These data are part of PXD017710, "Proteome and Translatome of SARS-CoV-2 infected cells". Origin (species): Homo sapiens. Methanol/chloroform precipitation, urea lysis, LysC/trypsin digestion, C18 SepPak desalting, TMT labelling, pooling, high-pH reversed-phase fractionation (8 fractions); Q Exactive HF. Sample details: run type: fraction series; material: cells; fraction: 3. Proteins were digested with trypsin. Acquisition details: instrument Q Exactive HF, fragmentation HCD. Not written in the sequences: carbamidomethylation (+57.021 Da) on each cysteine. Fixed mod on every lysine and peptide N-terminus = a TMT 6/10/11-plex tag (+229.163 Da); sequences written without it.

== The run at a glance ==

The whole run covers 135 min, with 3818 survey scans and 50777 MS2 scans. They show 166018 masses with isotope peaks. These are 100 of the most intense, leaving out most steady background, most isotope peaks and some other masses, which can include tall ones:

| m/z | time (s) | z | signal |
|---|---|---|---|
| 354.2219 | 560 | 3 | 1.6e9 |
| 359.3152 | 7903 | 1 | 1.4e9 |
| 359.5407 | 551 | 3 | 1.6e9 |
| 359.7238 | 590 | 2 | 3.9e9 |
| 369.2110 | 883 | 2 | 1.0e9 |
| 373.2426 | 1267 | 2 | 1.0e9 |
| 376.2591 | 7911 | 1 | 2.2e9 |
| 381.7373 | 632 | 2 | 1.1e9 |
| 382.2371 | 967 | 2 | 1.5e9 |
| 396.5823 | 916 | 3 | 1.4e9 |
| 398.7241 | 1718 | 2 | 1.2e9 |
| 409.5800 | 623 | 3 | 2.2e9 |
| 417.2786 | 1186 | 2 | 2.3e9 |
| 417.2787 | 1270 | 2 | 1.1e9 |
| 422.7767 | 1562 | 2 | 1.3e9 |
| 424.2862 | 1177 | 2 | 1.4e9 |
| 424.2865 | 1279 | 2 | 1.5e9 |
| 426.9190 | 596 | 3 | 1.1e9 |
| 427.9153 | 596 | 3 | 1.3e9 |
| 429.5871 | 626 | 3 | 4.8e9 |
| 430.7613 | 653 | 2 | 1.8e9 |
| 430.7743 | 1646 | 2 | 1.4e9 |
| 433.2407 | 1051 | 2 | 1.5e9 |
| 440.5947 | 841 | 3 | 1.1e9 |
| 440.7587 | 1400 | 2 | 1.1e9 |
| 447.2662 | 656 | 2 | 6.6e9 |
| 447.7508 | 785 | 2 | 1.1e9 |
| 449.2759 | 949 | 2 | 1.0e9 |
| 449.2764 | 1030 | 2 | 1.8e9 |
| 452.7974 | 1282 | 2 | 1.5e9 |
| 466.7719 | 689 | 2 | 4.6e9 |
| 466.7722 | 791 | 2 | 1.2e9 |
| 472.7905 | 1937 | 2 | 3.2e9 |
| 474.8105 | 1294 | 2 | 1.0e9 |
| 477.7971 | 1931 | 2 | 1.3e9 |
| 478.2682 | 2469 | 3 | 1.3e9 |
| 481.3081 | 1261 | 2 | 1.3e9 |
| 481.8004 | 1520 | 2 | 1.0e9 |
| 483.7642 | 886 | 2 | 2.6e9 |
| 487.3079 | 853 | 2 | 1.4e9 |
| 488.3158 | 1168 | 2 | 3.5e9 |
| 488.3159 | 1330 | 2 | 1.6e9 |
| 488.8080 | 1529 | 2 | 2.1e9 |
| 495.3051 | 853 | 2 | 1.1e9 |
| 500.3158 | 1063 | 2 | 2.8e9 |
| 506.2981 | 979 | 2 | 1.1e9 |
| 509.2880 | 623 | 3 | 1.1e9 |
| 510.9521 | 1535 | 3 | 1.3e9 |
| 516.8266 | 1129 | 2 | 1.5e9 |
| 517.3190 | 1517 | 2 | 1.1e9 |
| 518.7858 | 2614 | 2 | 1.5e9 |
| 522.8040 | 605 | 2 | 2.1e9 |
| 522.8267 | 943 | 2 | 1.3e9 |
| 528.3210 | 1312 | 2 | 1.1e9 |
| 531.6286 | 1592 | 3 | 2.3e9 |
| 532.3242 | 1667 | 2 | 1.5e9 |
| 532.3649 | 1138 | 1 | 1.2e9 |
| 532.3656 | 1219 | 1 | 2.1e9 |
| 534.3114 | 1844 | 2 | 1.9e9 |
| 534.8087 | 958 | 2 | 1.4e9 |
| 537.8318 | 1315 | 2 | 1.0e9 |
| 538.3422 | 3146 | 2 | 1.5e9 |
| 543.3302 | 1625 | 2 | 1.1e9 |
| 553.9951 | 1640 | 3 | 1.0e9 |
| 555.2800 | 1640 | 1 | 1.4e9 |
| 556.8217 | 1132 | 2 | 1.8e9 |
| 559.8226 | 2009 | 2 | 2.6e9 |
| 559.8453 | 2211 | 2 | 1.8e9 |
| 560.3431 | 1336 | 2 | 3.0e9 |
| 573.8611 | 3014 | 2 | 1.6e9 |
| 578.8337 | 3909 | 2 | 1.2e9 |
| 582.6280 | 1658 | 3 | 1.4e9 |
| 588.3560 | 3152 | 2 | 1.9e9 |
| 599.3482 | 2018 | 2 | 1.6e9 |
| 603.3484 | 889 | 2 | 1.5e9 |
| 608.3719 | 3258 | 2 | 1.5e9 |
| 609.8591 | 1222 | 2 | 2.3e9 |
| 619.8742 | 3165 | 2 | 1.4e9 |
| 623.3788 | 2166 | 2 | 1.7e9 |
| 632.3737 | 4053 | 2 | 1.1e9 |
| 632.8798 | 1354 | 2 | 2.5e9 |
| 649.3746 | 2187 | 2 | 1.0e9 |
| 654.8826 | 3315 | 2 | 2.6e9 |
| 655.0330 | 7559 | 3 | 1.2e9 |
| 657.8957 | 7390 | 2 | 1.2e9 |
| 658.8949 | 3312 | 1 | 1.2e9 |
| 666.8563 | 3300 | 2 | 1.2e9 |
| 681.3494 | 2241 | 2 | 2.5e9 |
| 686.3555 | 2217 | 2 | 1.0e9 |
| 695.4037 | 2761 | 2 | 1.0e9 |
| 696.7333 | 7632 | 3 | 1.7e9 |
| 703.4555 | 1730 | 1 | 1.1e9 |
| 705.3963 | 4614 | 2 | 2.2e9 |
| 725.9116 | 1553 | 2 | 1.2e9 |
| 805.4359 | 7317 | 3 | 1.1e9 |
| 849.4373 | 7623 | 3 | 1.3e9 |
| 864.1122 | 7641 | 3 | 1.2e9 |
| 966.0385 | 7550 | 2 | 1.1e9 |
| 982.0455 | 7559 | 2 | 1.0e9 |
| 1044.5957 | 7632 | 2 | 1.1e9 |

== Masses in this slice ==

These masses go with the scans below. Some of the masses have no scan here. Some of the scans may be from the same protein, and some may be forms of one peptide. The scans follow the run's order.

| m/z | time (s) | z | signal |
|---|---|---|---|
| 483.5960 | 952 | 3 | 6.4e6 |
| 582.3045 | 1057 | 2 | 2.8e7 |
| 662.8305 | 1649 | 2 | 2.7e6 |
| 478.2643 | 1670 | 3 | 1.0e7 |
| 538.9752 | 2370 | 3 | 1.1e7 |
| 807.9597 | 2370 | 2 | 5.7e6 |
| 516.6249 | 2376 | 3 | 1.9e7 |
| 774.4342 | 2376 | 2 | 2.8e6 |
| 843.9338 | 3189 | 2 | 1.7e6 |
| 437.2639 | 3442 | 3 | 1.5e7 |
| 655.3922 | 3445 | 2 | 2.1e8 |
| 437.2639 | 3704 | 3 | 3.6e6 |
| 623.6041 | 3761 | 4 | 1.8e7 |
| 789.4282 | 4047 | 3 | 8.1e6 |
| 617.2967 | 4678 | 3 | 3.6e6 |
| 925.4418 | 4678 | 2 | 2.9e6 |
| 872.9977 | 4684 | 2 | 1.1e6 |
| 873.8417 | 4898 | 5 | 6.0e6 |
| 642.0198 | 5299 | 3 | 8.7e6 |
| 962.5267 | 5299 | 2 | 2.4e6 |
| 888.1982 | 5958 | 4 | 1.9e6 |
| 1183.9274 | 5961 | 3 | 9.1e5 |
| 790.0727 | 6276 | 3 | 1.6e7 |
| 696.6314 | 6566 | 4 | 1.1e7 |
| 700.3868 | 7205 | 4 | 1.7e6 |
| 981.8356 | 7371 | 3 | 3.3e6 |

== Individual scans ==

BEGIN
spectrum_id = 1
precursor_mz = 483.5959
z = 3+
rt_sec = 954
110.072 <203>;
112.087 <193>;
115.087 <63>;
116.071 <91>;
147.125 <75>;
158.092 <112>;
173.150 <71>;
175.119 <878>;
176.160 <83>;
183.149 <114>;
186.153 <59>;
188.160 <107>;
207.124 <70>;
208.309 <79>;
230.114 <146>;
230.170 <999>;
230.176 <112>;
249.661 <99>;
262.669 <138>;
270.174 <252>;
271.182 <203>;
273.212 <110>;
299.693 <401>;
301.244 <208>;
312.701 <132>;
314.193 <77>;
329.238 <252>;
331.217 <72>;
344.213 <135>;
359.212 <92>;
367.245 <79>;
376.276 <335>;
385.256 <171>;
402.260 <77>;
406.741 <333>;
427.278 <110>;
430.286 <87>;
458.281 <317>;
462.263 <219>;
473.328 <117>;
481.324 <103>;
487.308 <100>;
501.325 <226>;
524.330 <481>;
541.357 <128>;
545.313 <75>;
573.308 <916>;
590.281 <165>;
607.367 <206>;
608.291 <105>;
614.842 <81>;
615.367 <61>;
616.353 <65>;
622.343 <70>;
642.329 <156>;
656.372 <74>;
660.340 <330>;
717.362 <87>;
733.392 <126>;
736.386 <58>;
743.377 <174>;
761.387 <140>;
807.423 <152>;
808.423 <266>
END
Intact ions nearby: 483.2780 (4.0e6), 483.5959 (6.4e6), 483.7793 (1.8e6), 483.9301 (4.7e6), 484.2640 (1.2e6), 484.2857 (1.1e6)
Marked peaks: {"y1": 175.119, "y2": 331.217, "y4": 541.357, "y4 2+": 271.182, "b1": 329.238, "b2": 458.281, "b3": 573.308, "b4": 660.340, "b5": 761.387, "y1-NH3": 158.092, "y2-NH3": 314.193, "y3-NH3": 427.278, "y4-NH3": 524.330, "y4-NH3 2+": 262.669, "b4-H2O": 642.329, "b5-H2O": 743.377, "a1": 301.244, "a2": 430.286, "a3": 545.313, "a5": 733.392, "precursor-CH4SO 3+": 462.263, "PIR internal": 367.245, "imm R-NH3": 112.087, "whole tag": 230.170}
Possible identities:
1. VEDSTM[Oxidation]PIRR 99%

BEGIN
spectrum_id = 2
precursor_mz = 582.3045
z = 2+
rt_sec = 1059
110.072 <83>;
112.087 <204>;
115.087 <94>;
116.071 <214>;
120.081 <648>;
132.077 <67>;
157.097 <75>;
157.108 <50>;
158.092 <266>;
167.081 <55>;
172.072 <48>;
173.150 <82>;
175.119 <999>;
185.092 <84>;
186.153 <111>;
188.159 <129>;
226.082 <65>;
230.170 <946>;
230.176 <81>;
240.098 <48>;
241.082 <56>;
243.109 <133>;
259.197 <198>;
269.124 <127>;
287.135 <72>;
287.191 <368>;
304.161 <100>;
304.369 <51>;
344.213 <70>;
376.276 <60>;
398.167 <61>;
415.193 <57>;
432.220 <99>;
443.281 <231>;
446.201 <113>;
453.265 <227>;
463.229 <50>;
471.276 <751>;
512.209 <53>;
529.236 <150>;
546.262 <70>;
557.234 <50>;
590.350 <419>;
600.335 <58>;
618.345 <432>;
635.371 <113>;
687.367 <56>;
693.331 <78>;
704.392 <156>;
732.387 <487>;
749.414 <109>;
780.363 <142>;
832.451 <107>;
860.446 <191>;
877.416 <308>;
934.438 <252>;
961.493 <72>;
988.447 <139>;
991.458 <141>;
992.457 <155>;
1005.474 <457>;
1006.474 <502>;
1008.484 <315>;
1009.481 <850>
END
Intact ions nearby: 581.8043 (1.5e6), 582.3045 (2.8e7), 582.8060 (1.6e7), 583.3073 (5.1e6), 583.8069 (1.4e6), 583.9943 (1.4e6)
Marked peaks: {"y1": 175.119, "y2": 304.161, "y3": 432.220, "y4": 546.262, "y5": 693.331, "y6": 780.363, "y7": 877.416, "b1": 287.191, "b3": 471.276, "b4": 618.345, "b5": 732.387, "b6": 860.446, "y1-H2O": 157.108, "y1-NH3": 158.092, "y2-NH3": 287.135, "y3-NH3": 415.193, "y4-NH3": 529.236, "b3-H2O": 453.265, "b4-H2O": 600.335, "a1": 259.197, "a3": 443.281, "a4": 590.350, "a5": 704.392, "a6": 832.451, "PS-CO internal": 157.097, "PS-H2O internal": 167.081, "PS internal": 185.092, "NQ internal": 243.109, "PSFN internal": 446.201, "imm R-NH3": 112.087, "imm F": 120.081, "whole tag": 230.170}
Possible identities:
1. GPSFNQER 99%

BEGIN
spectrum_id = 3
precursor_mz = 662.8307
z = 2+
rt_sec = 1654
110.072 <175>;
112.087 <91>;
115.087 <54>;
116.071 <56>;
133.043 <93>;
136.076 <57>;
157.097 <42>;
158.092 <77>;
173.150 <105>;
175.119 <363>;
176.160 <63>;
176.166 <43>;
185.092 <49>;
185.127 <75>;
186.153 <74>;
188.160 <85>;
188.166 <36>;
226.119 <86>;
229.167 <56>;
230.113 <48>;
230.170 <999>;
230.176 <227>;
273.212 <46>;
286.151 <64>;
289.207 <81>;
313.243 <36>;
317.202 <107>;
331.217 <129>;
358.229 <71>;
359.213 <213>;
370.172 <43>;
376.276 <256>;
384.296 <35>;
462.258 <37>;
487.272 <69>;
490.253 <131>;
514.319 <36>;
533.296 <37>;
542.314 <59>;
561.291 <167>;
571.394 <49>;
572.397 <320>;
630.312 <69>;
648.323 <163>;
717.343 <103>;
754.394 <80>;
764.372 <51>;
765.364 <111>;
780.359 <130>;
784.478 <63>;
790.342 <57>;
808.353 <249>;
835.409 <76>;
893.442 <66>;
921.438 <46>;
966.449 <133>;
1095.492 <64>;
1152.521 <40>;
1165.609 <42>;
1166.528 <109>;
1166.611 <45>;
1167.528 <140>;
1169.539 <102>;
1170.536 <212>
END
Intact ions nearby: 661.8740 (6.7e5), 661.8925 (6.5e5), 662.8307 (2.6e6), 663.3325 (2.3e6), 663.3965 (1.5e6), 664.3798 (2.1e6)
Marked peaks: {"y1": 175.119, "y6": 764.372, "y7": 835.409, "y8": 966.449, "b1": 359.213, "b2": 490.253, "b3": 561.291, "b4": 648.323, "b5": 808.353, "b6": 921.438, "y1-NH3": 158.092, "y2-NH3": 286.151, "b4-H2O": 630.312, "b5-H2O": 790.342, "a1": 331.217, "a2": 462.258, "a3": 533.296, "a5": 780.359, "a6": 893.442, "imm R-NH3": 112.087, "imm C(cam)": 133.043, "whole tag": 230.170}
Possible identities:
1. EMASCITQR 99%
Likely co-fragmented peptide: SPQPDPVK, charge 2, m/z 663.40; its peaks: y1 376.276, b3 542.314, y3 572.397, b5 754.394, y5 784.478

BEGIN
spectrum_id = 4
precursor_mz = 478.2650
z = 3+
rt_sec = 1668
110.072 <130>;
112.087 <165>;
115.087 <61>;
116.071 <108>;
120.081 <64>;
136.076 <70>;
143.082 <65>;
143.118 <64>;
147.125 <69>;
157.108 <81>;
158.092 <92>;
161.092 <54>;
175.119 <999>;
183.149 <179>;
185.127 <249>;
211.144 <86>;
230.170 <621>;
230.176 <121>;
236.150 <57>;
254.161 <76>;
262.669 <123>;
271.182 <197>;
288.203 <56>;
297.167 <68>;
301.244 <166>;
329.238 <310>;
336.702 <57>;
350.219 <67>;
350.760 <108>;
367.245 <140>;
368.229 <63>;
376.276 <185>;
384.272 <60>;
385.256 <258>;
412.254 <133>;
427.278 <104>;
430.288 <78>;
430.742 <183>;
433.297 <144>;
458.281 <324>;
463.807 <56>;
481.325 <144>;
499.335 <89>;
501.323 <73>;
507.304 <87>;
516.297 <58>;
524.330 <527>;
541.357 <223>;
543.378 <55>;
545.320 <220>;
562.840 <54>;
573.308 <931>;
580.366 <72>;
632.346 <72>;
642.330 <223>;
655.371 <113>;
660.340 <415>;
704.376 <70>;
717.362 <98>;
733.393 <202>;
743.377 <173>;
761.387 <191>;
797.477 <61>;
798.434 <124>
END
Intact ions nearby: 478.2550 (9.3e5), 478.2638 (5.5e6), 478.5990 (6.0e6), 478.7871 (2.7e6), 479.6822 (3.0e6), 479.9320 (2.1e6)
Against scan 1, this peptide measures about 15.99 Da lighter. Recurring here: scan 1's b1, b2, b3, b4, b5, y1, y4 and y4 2+.
Marked peaks: {"y1": 175.119, "y4": 541.357, "y4 2+": 271.182, "y5 2+": 336.702, "y7 2+": 430.742, "b1": 329.238, "b2": 458.281, "b3": 573.308, "b4": 660.340, "b5": 761.387, "y1-H2O": 157.108, "y1-NH3": 158.092, "y3-NH3": 427.278, "y4-NH3": 524.330, "y4-NH3 2+": 262.669, "y5-NH3": 655.371, "b4-H2O": 642.330, "b5-H2O": 743.377, "a1": 301.244, "a2": 430.288, "a4": 632.346, "a5": 733.393, "PI-CO internal": 183.149, "PI internal": 211.144, "PIR internal": 367.245, "imm R-NH3": 112.087, "whole tag": 230.170}
Possible identities:
1. VEDSTMPIRR 99%

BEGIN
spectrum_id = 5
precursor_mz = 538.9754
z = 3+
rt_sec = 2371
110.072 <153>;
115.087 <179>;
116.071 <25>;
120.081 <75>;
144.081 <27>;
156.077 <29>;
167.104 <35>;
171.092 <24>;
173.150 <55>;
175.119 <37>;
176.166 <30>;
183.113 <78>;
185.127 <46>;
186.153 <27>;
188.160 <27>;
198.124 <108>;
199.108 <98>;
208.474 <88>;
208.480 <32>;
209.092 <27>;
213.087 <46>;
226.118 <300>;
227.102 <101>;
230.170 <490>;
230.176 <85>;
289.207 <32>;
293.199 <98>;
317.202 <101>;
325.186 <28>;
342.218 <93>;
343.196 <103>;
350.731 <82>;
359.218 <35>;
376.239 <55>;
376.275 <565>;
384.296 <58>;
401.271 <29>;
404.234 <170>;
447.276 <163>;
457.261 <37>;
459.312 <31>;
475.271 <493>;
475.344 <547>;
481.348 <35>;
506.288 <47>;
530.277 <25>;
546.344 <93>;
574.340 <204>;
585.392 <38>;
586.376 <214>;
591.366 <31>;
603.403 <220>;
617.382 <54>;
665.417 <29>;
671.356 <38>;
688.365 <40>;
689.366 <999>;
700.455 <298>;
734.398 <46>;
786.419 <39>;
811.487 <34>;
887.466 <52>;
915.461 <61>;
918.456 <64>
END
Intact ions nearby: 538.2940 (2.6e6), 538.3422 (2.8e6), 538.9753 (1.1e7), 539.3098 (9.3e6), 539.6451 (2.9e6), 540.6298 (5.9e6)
Marked peaks: {"y1": 376.275, "y2": 475.344, "y3": 603.403, "y4": 700.455, "y4 2+": 350.731, "b1": 317.202, "b2": 404.234, "b3": 475.271, "b4": 574.340, "b5": 689.366, "b6": 786.419, "b7": 915.461, "y3-H2O": 585.392, "y3-NH3": 586.376, "y4-NH3 2+": 342.218, "y5-H2O": 811.487, "b3-H2O": 457.261, "b5-H2O": 671.356, "a1": 289.207, "a2": 376.239, "a3": 447.276, "a4": 546.344, "a7": 887.466, "PQ-CO internal": 198.124, "PE-CO internal": 199.108, "PE-H2O internal": 209.092, "DP internal": 213.087, "PQ internal": 226.118, "PE internal": 227.102, "PQV internal": 325.186, "whole tag": 230.170}
Possible identities:
1. SSAVDPEPQVK 99%

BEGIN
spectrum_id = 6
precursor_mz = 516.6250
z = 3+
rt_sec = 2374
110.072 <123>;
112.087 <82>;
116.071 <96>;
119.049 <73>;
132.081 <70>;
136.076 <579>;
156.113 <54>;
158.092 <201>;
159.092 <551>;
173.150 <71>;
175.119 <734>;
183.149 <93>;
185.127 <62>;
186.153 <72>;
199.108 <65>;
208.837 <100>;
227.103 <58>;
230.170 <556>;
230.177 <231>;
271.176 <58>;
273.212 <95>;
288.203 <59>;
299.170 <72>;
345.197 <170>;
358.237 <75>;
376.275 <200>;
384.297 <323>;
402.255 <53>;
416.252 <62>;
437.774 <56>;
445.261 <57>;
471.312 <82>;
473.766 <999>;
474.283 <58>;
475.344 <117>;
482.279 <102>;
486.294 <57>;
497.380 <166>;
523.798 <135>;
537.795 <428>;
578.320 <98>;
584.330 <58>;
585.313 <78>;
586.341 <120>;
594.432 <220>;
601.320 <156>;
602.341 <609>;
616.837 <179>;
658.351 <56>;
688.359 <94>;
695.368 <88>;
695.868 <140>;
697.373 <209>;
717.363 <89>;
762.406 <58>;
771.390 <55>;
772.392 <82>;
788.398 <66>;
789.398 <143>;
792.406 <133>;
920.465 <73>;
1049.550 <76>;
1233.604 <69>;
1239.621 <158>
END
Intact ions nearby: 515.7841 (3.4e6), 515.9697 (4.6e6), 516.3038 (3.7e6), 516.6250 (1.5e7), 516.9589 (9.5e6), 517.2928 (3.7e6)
Marked peaks: {"y1": 175.119, "y2": 288.203, "y3": 474.283, "y4": 602.341, "y5": 717.363, "b1": 345.197, "b3 2+": 416.252, "b4 2+": 473.766, "b5 2+": 537.795, "y1-NH3": 158.092, "y2-NH3": 271.176, "y4-H2O": 584.330, "y4-NH3": 585.313, "imm R-NH3": 112.087, "imm W": 159.092, "whole tag": 230.170}
Possible identities:
1. DKEDQWIR 99%

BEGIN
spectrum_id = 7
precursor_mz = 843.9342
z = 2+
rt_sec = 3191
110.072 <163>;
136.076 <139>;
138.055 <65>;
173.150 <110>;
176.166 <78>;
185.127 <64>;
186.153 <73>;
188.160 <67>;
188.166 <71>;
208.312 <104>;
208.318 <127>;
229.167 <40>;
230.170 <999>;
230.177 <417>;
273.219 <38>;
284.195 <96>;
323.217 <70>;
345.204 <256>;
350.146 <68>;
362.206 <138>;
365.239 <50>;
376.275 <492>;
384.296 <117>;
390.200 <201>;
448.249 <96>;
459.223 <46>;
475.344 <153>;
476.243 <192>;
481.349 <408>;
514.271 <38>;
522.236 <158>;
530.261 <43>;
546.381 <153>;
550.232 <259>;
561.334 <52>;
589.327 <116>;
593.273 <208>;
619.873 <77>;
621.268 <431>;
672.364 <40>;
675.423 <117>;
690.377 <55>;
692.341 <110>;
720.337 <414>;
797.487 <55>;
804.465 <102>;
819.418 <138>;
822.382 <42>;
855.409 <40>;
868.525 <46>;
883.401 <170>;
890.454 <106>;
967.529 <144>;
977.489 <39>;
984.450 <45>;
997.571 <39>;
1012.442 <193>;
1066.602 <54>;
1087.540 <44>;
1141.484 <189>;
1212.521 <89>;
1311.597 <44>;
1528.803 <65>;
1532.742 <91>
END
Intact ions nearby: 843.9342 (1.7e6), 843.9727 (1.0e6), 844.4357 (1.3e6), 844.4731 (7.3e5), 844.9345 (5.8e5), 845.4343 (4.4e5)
Marked peaks: {"y1": 376.275, "y2": 475.344, "y3": 546.381, "y4": 675.423, "y5": 804.465, "y6": 967.529, "y7": 1066.602, "b1": 390.200, "b2": 550.232, "b3": 621.268, "b4": 720.337, "b5": 883.401, "b6": 1012.442, "b7": 1141.484, "b8": 1212.521, "b9": 1311.597, "a1": 362.206, "a2": 522.236, "a3": 593.273, "a4": 692.341, "a5": 855.409, "a6": 984.450, "imm Y": 136.076, "whole tag": 230.170}
Possible identities:
1. CCAVYEEAVK 99%

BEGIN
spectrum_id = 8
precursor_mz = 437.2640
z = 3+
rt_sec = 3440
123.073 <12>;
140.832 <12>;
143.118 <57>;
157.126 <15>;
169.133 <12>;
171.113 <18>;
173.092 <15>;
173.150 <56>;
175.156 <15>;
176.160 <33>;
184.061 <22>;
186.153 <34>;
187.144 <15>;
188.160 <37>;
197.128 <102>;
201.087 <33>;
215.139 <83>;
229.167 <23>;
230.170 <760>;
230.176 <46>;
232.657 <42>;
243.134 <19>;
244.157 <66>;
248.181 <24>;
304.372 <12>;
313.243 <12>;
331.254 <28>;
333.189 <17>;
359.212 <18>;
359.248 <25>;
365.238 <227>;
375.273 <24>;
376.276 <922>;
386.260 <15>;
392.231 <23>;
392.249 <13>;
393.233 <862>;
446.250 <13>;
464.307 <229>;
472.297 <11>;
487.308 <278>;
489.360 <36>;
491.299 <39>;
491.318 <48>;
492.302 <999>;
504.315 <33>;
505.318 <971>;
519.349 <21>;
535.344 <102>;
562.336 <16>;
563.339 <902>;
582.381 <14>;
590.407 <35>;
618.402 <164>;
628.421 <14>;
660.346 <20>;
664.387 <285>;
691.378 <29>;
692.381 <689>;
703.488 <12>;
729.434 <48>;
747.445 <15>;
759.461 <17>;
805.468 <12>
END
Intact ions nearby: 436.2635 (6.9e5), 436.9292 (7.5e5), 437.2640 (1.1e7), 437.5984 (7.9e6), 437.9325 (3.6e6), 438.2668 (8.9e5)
Marked peaks: {"y1": 376.276, "y2": 505.318, "y3": 618.402, "y4": 747.445, "b1": 393.233, "b2": 492.302, "b3": 563.339, "b4": 692.381, "b5": 805.468, "y1-NH3": 359.248, "y2-H2O": 487.308, "y2-H2O 2+": 244.157, "y4-H2O": 729.434, "a1": 365.238, "a2": 464.307, "a3": 535.344, "a4": 664.387, "VA-CO internal": 143.118, "VA internal": 171.113, "AE-CO internal": 173.092, "AE internal": 201.087, "EI-CO internal": 215.139, "EI internal": 243.134, "whole tag": 230.170}
Possible identities:
1. YVAEIEK 99%

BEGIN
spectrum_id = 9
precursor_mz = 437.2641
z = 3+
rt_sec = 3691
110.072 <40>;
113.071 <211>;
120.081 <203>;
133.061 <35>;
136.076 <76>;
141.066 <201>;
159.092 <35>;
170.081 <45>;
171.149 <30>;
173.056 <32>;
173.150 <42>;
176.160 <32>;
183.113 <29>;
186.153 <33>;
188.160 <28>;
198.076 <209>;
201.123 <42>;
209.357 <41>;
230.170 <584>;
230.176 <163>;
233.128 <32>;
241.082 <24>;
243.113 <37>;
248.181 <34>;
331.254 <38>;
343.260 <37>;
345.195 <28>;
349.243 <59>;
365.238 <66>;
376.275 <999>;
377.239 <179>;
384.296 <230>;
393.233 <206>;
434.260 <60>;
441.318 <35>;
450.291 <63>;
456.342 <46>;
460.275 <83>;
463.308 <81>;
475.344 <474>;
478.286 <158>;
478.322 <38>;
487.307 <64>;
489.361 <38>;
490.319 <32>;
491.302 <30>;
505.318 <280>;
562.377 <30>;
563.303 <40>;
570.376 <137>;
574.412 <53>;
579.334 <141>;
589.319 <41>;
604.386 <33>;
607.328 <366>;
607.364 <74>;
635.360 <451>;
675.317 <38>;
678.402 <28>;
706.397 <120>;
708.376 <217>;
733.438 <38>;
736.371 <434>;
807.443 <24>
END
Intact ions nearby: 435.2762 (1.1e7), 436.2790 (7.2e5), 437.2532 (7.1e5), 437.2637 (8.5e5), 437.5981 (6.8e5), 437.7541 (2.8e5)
Marked peaks: {"y1": 376.275, "y2": 475.344, "y3": 574.412, "b1": 377.239, "b2": 478.286, "b3": 607.328, "b4": 736.371, "b2-H2O": 460.275, "b3-H2O": 589.319, "a1": 349.243, "a2": 450.291, "a3": 579.334, "a4": 708.376, "imm F": 120.081, "whole tag": 230.170}
Possible identities:
1. FTEEVVK 99%

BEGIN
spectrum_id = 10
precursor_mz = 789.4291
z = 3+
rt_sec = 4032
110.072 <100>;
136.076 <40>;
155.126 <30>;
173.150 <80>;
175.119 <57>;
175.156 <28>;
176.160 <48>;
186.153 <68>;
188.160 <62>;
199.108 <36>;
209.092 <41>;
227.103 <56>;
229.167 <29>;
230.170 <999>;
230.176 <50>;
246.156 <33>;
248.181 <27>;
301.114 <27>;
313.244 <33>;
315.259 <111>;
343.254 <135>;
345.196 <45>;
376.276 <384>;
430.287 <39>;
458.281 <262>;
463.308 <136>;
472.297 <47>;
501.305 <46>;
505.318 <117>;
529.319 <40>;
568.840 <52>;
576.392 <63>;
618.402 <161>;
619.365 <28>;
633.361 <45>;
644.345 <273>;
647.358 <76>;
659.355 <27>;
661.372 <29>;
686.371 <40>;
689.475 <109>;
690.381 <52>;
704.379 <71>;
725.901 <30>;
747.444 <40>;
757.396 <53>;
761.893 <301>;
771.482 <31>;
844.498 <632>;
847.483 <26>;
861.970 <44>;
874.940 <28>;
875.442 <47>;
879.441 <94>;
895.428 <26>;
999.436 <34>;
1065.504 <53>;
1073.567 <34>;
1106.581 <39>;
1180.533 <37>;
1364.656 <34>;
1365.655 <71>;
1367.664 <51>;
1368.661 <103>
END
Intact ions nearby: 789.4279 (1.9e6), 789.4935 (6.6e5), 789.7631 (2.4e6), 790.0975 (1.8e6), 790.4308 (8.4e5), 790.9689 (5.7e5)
Marked peaks: {"y1": 376.276, "y2": 505.318, "y3": 618.402, "y4": 747.444, "y5": 844.498, "y7": 1073.567, "y10 2+": 861.970, "b1": 343.254, "b2": 458.281, "b3": 529.319, "b4": 644.345, "b5 2+": 501.305, "b7 2+": 647.358, "b8 2+": 704.379, "b9 2+": 761.893, "b11 2+": 874.940, "a1": 315.259, "a2": 430.287, "PE-CO internal": 199.108, "PE-H2O internal": 209.092, "PE internal": 227.103, "DADK internal": 659.355, "imm Y": 136.076, "whole tag": 230.170, "b11 2+ iso1": 875.442}
Possible identities:
1. LDADKYENDPELEK 99%

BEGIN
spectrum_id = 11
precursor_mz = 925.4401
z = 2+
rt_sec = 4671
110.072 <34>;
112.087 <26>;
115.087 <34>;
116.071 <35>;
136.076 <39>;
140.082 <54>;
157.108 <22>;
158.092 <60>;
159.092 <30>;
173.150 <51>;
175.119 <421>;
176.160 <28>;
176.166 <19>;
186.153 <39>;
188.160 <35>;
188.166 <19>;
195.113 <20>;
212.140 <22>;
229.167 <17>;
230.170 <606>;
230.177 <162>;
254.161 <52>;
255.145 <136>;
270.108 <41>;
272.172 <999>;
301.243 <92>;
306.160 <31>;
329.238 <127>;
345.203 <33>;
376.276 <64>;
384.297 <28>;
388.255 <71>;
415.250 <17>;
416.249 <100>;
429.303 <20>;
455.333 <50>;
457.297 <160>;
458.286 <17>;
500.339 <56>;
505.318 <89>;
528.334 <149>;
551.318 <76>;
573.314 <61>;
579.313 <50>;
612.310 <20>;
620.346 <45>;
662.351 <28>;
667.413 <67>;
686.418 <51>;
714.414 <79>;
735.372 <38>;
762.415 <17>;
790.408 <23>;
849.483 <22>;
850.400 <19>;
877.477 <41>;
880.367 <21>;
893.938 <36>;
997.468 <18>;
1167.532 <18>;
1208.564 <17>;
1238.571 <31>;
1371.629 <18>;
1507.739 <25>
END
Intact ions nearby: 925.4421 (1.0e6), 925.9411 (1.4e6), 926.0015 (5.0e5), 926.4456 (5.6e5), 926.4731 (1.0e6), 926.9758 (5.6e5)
Marked peaks: {"y1": 175.119, "y2": 272.172, "y6": 612.310, "b1": 329.238, "b2": 457.297, "b3": 528.334, "b4": 714.414, "b5": 877.477, "b8": 1238.571, "y1-H2O": 157.108, "y1-NH3": 158.092, "y2-H2O": 254.161, "y2-NH3": 255.145, "a1": 301.243, "a2": 429.303, "a3": 500.339, "a4": 686.418, "a5": 849.483, "PGD internal": 270.108, "imm R-NH3": 112.087, "imm Y": 136.076, "imm W": 159.092, "whole tag": 230.170}
Possible identities:
1. VQAWYMDDAPGDPR 99%

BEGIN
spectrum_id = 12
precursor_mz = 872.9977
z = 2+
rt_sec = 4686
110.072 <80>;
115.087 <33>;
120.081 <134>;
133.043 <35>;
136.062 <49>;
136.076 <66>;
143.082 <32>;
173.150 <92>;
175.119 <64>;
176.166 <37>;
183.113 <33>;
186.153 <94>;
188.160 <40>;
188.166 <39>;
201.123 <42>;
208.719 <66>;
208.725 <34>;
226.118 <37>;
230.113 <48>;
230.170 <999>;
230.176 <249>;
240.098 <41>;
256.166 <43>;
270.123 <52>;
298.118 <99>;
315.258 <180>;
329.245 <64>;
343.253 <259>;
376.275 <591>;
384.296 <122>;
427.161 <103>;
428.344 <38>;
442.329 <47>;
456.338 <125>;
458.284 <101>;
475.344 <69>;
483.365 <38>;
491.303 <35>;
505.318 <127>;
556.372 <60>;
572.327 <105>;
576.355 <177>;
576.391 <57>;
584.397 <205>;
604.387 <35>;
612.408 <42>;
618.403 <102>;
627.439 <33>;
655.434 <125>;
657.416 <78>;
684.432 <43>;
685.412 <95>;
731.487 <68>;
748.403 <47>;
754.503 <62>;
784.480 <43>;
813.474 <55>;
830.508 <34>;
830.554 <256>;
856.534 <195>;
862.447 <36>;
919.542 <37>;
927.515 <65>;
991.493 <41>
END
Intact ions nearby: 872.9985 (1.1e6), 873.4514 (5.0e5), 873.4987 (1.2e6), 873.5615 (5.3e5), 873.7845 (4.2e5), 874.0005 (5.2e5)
Marked peaks: {"y1": 376.275, "y2": 505.318, "y3": 576.355, "y5": 748.403, "y6": 862.447, "y7": 991.493, "b1": 343.253, "b2": 456.338, "b3": 584.397, "b4": 655.434, "b5": 754.503, "a1": 315.258, "a2": 428.344, "a4": 627.439, "whole tag": 230.170}
Possible identities:
1. LLQAVENGDAEK 99%

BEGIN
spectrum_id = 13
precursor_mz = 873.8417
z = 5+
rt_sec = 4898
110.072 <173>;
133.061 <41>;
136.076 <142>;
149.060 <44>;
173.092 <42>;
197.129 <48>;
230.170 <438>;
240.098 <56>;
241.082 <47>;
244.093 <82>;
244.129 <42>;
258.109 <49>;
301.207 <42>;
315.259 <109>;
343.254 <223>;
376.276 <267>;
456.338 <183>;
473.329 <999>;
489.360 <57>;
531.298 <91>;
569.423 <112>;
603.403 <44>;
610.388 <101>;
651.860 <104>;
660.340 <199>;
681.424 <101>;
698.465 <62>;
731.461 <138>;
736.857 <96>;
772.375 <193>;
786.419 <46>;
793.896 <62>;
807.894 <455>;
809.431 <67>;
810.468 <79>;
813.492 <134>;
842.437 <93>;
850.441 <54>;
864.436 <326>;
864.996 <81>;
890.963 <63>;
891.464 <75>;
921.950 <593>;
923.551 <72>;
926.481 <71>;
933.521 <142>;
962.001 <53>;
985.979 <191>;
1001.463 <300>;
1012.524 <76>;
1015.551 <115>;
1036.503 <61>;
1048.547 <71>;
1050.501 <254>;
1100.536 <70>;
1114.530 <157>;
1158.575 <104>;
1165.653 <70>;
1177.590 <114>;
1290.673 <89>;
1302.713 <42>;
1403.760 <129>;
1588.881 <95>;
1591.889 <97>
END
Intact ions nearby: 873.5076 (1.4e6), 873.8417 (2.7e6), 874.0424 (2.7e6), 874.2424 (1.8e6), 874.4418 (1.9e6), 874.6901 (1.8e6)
Marked peaks: {"y1": 376.276, "y2": 473.329, "y3": 610.388, "y4": 681.424, "y5": 810.468, "y6": 923.551, "y8": 1165.653, "y9": 1302.713, "y9 2+": 651.860, "y12 2+": 809.431, "y13 2+": 890.963, "y14 2+": 926.481, "y15 2+": 962.001, "y16 2+": 1012.524, "b1": 301.207, "b3": 531.298, "b4": 660.340, "b7": 1001.463, "b8": 1100.536, "b11 2+": 736.857, "b12 2+": 772.375, "b13 2+": 807.894, "b14 2+": 864.436, "b15 2+": 921.950, "b16 2+": 985.979, "b17 2+": 1050.501, "b18 2+": 1114.530, "TA internal": 173.092, "QE-H2O internal": 240.098, "DQ internal": 244.093, "TAA internal": 244.129, "QE internal": 258.109, "imm H": 110.072, "imm Y": 136.076, "whole tag": 230.170, "y13 2+ iso1": 891.464}
Possible identities:
1. ATEEPEDVRSEAALDQEQITAAYSVEHNQLEAHPK at M+1 99%

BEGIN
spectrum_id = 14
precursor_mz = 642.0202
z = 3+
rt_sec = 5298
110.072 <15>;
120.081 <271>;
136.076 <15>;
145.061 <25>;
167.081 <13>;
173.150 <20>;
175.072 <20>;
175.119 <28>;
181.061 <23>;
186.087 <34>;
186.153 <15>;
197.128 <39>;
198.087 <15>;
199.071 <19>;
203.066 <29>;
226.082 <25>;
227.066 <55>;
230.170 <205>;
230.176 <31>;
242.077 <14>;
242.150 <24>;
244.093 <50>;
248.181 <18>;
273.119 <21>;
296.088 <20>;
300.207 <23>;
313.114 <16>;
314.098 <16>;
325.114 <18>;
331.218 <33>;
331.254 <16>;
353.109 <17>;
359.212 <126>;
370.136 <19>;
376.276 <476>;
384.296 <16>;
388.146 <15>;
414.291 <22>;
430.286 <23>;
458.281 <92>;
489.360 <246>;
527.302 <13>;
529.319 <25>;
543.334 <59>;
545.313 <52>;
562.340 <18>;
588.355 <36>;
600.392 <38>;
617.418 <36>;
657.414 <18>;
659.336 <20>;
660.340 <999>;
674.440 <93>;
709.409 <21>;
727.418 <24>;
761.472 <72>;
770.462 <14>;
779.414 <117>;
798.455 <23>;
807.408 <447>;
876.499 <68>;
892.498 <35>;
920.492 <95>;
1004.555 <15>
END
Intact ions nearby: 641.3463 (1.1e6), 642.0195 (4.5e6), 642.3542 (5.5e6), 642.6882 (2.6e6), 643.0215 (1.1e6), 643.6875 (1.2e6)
Marked peaks: {"y1": 376.276, "y2": 489.360, "y3": 617.418, "y4": 674.440, "y5": 761.472, "y6": 876.499, "y7": 1004.555, "b1": 359.212, "b2": 458.281, "b3": 545.313, "b4": 660.340, "b5": 807.408, "b6": 920.492, "y3-NH3": 600.392, "y4-NH3": 657.414, "b3-H2O": 527.302, "a1": 331.218, "a2": 430.286, "a5": 779.414, "a6": 892.498, "SG internal": 145.061, "SD-CO internal": 175.072, "GQ internal": 186.087, "SD internal": 203.066, "IQ internal": 242.150, "QD internal": 244.093, "SGQ internal": 273.119, "QDSG internal": 388.146, "imm F": 120.081, "whole tag": 230.170}
Possible identities:
1. EVSDFIQDSGQIK 99%

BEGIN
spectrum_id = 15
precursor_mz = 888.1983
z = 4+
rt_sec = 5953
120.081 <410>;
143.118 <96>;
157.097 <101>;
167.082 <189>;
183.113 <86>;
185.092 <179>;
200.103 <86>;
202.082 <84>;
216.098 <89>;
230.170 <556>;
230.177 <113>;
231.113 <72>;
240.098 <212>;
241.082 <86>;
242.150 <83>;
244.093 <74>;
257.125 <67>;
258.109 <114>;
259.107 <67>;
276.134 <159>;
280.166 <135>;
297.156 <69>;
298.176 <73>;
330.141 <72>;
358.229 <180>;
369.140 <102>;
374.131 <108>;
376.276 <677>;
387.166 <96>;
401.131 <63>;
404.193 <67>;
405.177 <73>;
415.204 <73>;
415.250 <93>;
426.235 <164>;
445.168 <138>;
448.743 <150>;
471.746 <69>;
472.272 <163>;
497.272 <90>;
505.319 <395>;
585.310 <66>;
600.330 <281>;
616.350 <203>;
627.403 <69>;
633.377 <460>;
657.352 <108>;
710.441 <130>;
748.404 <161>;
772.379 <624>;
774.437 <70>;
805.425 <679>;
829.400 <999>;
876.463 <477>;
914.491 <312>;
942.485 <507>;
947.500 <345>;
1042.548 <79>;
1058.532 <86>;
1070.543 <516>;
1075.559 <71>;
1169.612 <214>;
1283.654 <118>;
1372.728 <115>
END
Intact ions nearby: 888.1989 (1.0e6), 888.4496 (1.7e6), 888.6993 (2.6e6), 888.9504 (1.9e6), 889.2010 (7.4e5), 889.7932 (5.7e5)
Marked peaks: {"y1": 376.276, "y2": 505.319, "y3": 633.377, "y4": 748.404, "y5": 805.425, "y6": 876.463, "y7": 947.500, "y8": 1075.559, "y11": 1372.728, "b1": 358.229, "b2": 415.250, "b3": 472.272, "b4": 600.330, "b5": 657.352, "b6": 772.379, "b7": 829.400, "b8": 942.485, "b9": 1070.543, "b10": 1169.612, "b11": 1283.654, "y3-NH3": 616.350, "y8-NH3": 1058.532, "a8": 914.491, "a9": 1042.548, "PS-CO internal": 157.097, "PS-H2O internal": 167.082, "PS internal": 185.092, "QA internal": 200.103, "NS internal": 202.082, "SQ internal": 216.098, "QE-H2O internal": 240.098, "IQ internal": 242.150, "DQ internal": 244.093, "QQ internal": 257.125, "QE internal": 258.109, "QF internal": 276.134, "PSL-H2O internal": 280.166, "PSL internal": 298.176, "NSQ internal": 330.141, "QEF-H2O internal": 387.166, "QFQ internal": 404.193, "QEF internal": 405.177, "PSLQ internal": 426.235, "PSLQA internal": 497.272, "imm F": 120.081, "whole tag": 230.170}
Possible identities:
1. QGGQGDGIQVNSQFQQEFPSLQAAGDQEK 99%

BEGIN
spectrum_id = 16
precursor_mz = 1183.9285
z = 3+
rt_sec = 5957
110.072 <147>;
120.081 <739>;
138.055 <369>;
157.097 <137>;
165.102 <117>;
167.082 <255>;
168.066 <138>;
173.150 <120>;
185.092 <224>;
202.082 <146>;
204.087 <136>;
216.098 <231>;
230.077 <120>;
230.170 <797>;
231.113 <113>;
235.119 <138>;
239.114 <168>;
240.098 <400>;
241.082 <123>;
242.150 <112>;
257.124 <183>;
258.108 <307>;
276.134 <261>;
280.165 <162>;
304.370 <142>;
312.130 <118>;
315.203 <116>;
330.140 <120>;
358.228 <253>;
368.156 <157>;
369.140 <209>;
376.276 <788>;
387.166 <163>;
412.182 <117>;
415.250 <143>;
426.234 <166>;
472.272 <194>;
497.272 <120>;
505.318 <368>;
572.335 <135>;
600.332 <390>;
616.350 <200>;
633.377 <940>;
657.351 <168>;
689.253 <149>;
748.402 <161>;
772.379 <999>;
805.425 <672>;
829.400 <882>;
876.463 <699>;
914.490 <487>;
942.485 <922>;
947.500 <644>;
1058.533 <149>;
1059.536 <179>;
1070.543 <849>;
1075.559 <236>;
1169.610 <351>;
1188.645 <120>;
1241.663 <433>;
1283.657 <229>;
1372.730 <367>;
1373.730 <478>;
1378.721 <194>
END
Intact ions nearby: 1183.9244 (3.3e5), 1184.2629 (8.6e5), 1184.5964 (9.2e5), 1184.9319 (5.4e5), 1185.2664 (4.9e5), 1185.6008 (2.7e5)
Same neutral mass as scan 15, at another charge and at about the same time. Shared peaks include that scan's y2, y3, y4, y5, y6, y7, y8 and y11.
Marked peaks: {"y1": 376.276, "y2": 505.318, "y3": 633.377, "y4": 748.402, "y5": 805.425, "y6": 876.463, "y7": 947.500, "y8": 1075.559, "y9": 1188.645, "y11": 1372.730, "b1": 358.228, "b2": 415.250, "b3": 472.272, "b4": 600.332, "b5": 657.351, "b6": 772.379, "b7": 829.400, "b8": 942.485, "b9": 1070.543, "b10": 1169.610, "b11": 1283.657, "y3-NH3": 616.350, "y8-NH3": 1058.533, "a4": 572.335, "a8": 914.490, "PS-CO internal": 157.097, "PS-H2O internal": 167.082, "PS internal": 185.092, "NS internal": 202.082, "SQ internal": 216.098, "GDG internal": 230.077, "QE-H2O internal": 240.098, "IQ internal": 242.150, "QQ internal": 257.124, "QE internal": 258.108, "QF internal": 276.134, "NSQ-H2O internal": 312.130, "NSQ internal": 330.140, "PSLQ internal": 426.234, "PSLQA internal": 497.272, "imm F": 120.081, "whole tag": 230.170, "y8-NH3 iso1": 1059.536, "y11 iso1": 1373.730}
Possible identities:
1. QGGQGDGIQVNSQFQQEFPSLQAAGDQEK 99%

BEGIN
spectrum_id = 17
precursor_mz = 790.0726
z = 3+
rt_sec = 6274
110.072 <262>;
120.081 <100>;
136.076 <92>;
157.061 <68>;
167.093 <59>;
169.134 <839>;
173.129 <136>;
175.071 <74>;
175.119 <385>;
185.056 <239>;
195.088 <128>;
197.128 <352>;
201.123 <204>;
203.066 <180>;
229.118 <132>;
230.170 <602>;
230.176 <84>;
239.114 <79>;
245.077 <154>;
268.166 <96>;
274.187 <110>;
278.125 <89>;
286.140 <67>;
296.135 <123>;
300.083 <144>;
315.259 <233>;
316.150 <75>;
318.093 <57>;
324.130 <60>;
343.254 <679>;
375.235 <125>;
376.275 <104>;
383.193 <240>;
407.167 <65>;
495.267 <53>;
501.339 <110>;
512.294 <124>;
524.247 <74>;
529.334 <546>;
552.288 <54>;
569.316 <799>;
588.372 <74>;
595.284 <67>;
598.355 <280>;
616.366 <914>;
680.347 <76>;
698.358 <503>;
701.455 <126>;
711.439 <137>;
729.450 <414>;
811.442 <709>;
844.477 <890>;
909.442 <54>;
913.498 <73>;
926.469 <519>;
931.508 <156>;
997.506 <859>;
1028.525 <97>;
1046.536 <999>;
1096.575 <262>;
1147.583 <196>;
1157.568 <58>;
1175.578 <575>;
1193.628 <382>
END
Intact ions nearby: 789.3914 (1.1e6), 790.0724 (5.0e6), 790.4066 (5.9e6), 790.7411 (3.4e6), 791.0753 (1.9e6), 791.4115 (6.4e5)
Marked peaks: {"y1": 175.119, "y2": 274.187, "y3": 375.235, "y4": 512.294, "y5": 569.316, "y6": 698.358, "y7": 811.442, "y8": 926.469, "y9": 997.506, "y10": 1096.575, "y11": 1193.628, "b1": 343.254, "b2": 529.334, "b3": 616.366, "b4": 729.450, "b5": 844.477, "b6": 931.508, "b7": 1046.536, "b8": 1175.578, "y4-NH3": 495.267, "y5-NH3": 552.288, "y6-H2O": 680.347, "y8-NH3": 909.442, "b3-H2O": 598.355, "b4-H2O": 711.439, "b6-H2O": 913.498, "b7-H2O": 1028.525, "b8-H2O": 1157.568, "a1": 315.259, "a2": 501.339, "a3": 588.372, "a4": 701.455, "a8": 1147.583, "GH-CO internal": 167.093, "PV-CO internal": 169.134, "SL-CO internal": 173.129, "DS-CO internal": 175.071, "DS-H2O internal": 185.056, "GH internal": 195.088, "PV internal": 197.128, "SL internal": 201.123, "DS internal": 203.066, "LD internal": 229.118, "HT internal": 239.114, "DE internal": 245.077, "PVA internal": 268.166, "GHT-H2O internal": 278.125, "VAD internal": 286.140, "GHT internal": 296.135, "DSD-H2O internal": 300.083, "SLD internal": 316.150, "DSD internal": 318.093, "EGH internal": 324.130, "PVAD internal": 383.193, "imm H": 110.072, "whole tag": 230.170}
Possible identities:
1. LWSLDSDEPVADIEGHTVR 99%

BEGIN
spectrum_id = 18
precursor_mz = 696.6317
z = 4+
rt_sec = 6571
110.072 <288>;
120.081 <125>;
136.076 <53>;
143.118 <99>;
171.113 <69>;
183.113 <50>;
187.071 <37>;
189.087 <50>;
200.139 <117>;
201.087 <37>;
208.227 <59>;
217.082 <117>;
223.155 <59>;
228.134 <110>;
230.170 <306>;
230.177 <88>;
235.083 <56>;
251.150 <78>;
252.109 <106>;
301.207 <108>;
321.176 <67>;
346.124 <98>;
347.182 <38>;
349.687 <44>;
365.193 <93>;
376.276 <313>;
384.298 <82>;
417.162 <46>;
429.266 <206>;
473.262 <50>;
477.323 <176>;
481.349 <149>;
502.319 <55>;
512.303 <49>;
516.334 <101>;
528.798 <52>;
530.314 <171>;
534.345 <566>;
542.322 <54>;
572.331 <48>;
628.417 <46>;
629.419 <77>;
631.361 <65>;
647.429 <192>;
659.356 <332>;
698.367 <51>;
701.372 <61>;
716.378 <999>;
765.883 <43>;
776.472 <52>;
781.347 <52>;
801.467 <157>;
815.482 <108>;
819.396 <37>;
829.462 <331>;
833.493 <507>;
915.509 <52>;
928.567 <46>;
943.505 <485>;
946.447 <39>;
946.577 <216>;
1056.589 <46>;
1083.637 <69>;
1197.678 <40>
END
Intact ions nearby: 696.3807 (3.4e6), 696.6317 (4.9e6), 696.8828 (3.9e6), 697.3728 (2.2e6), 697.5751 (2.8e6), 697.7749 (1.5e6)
Marked peaks: none made
Possible identities: none found

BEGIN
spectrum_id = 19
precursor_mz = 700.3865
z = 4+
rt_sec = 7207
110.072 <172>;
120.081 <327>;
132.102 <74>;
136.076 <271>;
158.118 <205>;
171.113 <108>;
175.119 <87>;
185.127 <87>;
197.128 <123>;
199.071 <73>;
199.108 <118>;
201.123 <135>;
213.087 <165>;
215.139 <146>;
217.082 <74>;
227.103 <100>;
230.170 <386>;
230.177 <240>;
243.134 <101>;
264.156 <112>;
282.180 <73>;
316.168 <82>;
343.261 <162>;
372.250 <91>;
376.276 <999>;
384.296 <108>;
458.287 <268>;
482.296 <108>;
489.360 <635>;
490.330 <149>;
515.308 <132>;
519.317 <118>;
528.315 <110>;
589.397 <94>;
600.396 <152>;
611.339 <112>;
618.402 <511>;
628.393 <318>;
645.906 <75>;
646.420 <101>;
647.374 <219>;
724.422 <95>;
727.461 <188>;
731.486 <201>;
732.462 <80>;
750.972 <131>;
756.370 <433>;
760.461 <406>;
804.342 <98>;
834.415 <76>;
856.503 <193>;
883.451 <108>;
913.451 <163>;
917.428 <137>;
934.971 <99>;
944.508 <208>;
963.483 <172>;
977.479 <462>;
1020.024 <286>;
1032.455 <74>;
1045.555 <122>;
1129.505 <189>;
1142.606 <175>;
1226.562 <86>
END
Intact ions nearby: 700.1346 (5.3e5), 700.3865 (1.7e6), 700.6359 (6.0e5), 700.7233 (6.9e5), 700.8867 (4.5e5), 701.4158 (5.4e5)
Marked peaks: none made
Possible identities: unassigned

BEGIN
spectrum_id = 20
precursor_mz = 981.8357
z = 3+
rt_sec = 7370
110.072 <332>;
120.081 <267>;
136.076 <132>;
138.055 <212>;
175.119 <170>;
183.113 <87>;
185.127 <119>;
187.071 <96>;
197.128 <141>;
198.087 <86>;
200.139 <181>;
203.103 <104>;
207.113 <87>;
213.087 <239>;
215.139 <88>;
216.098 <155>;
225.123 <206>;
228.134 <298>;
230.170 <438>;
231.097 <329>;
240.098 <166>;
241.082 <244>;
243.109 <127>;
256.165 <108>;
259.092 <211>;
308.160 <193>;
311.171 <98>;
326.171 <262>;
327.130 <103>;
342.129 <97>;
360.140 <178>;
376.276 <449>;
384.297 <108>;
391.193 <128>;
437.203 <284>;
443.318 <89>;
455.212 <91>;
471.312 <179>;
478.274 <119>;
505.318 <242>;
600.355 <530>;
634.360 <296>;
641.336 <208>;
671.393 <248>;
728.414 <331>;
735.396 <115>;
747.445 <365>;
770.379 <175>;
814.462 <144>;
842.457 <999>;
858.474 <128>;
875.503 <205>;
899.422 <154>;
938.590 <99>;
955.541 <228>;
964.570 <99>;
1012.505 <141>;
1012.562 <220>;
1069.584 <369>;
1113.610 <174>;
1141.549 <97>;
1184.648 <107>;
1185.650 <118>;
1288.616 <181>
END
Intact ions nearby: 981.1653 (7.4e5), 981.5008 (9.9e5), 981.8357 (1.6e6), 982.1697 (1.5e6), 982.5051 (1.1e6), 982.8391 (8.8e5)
Marked peaks: {"y1": 175.119, "y3": 391.193, "y5": 641.336, "y6": 770.379, "y7": 899.422, "y8": 1012.505, "y9": 1141.549, "y10": 1288.616, "b3": 471.312, "b4": 600.355, "b5": 671.393, "b6": 728.414, "b7": 842.457, "b8": 955.541, "b9": 1069.584, "a3": 443.318, "a7": 814.462, "AGN internal": 243.109, "imm H": 110.072, "imm F": 120.081, "whole tag": 230.170}
Possible identities:
1. AGIEAGNINITSGEVFEIEEHISER 99%

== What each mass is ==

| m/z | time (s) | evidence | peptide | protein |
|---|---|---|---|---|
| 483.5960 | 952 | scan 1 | VEDSTM[Oxidation]PIRR | HP1BP3 |
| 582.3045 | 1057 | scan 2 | GPSFNQER | PRRC2C |
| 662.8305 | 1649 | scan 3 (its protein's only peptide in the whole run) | EMASCITQR | TSR2 (rests on one peptide) |
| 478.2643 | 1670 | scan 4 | VEDSTMPIRR | HP1BP3 |
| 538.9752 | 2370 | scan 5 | SSAVDPEPQVK | HP1BP3 |
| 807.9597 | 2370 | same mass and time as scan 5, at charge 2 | SSAVDPEPQVK | HP1BP3 |
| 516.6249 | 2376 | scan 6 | DKEDQWIR | ADI1 |
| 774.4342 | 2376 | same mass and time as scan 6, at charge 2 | DKEDQWIR | ADI1 |
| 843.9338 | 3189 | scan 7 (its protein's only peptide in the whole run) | CCAVYEEAVK | UTP6 (rests on one peptide) |
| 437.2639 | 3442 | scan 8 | YVAEIEK | PSMA7 |
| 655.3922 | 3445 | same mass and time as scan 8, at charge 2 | YVAEIEK | PSMA7 |
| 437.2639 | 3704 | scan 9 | FTEEVVK | ALDH9A1 |
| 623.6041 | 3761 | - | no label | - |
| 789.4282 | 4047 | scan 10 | LDADKYENDPELEK | ADI1 |
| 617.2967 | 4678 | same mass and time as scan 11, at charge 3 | VQAWYMDDAPGDPR | ADI1 |
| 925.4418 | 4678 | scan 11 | VQAWYMDDAPGDPR | ADI1 |
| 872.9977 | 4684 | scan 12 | LLQAVENGDAEK | RAI14 |
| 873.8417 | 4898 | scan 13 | ATEEPEDVRSEAALDQEQITAAYSVEHNQLEAHPK at M+1 | PRRC2C |
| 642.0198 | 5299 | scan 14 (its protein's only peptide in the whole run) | EVSDFIQDSGQIK | SPAG7 (rests on one peptide) |
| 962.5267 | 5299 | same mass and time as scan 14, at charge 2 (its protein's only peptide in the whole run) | EVSDFIQDSGQIK | SPAG7 (rests on one peptide) |
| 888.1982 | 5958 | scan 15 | QGGQGDGIQVNSQFQQEFPSLQAAGDQEK | PRRC2C |
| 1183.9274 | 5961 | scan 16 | QGGQGDGIQVNSQFQQEFPSLQAAGDQEK | PRRC2C |
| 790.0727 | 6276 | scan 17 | LWSLDSDEPVADIEGHTVR | PRPF4 |
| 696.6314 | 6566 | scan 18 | no label | - |
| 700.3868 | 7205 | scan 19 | no label | - |
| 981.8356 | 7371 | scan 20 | AGIEAGNINITSGEVFEIEEHISER | PRPF4 |

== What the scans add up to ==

- Scans 1, 4 and 5: 2 peptides of Heterochromatin protein 1-binding protein 3 (HP1BP3, Q5SSJ5). These scans cover residues 34-43 and 248-258 of its 553 residues.
- Scans 2, 13, 15 and 16: 3 peptides of Protein PRRC2C (PRRC2C, Q9Y520). These scans cover residues 126-154, 393-400 and 825-859 of its 2896 residues.
- Scans 6, 10 and 11: 3 peptides of Acireductone dioxygenase (ADI1, Q9BV57). These scans cover residues 2-15, 41-54 and 109-116 of its 179 residues.
- Scans 17 and 20: 2 peptides of U4/U6 small nuclear ribonucleoprotein Prp4 (PRPF4, O43172). These scans cover residues 58-82 and 307-325 of its 522 residues.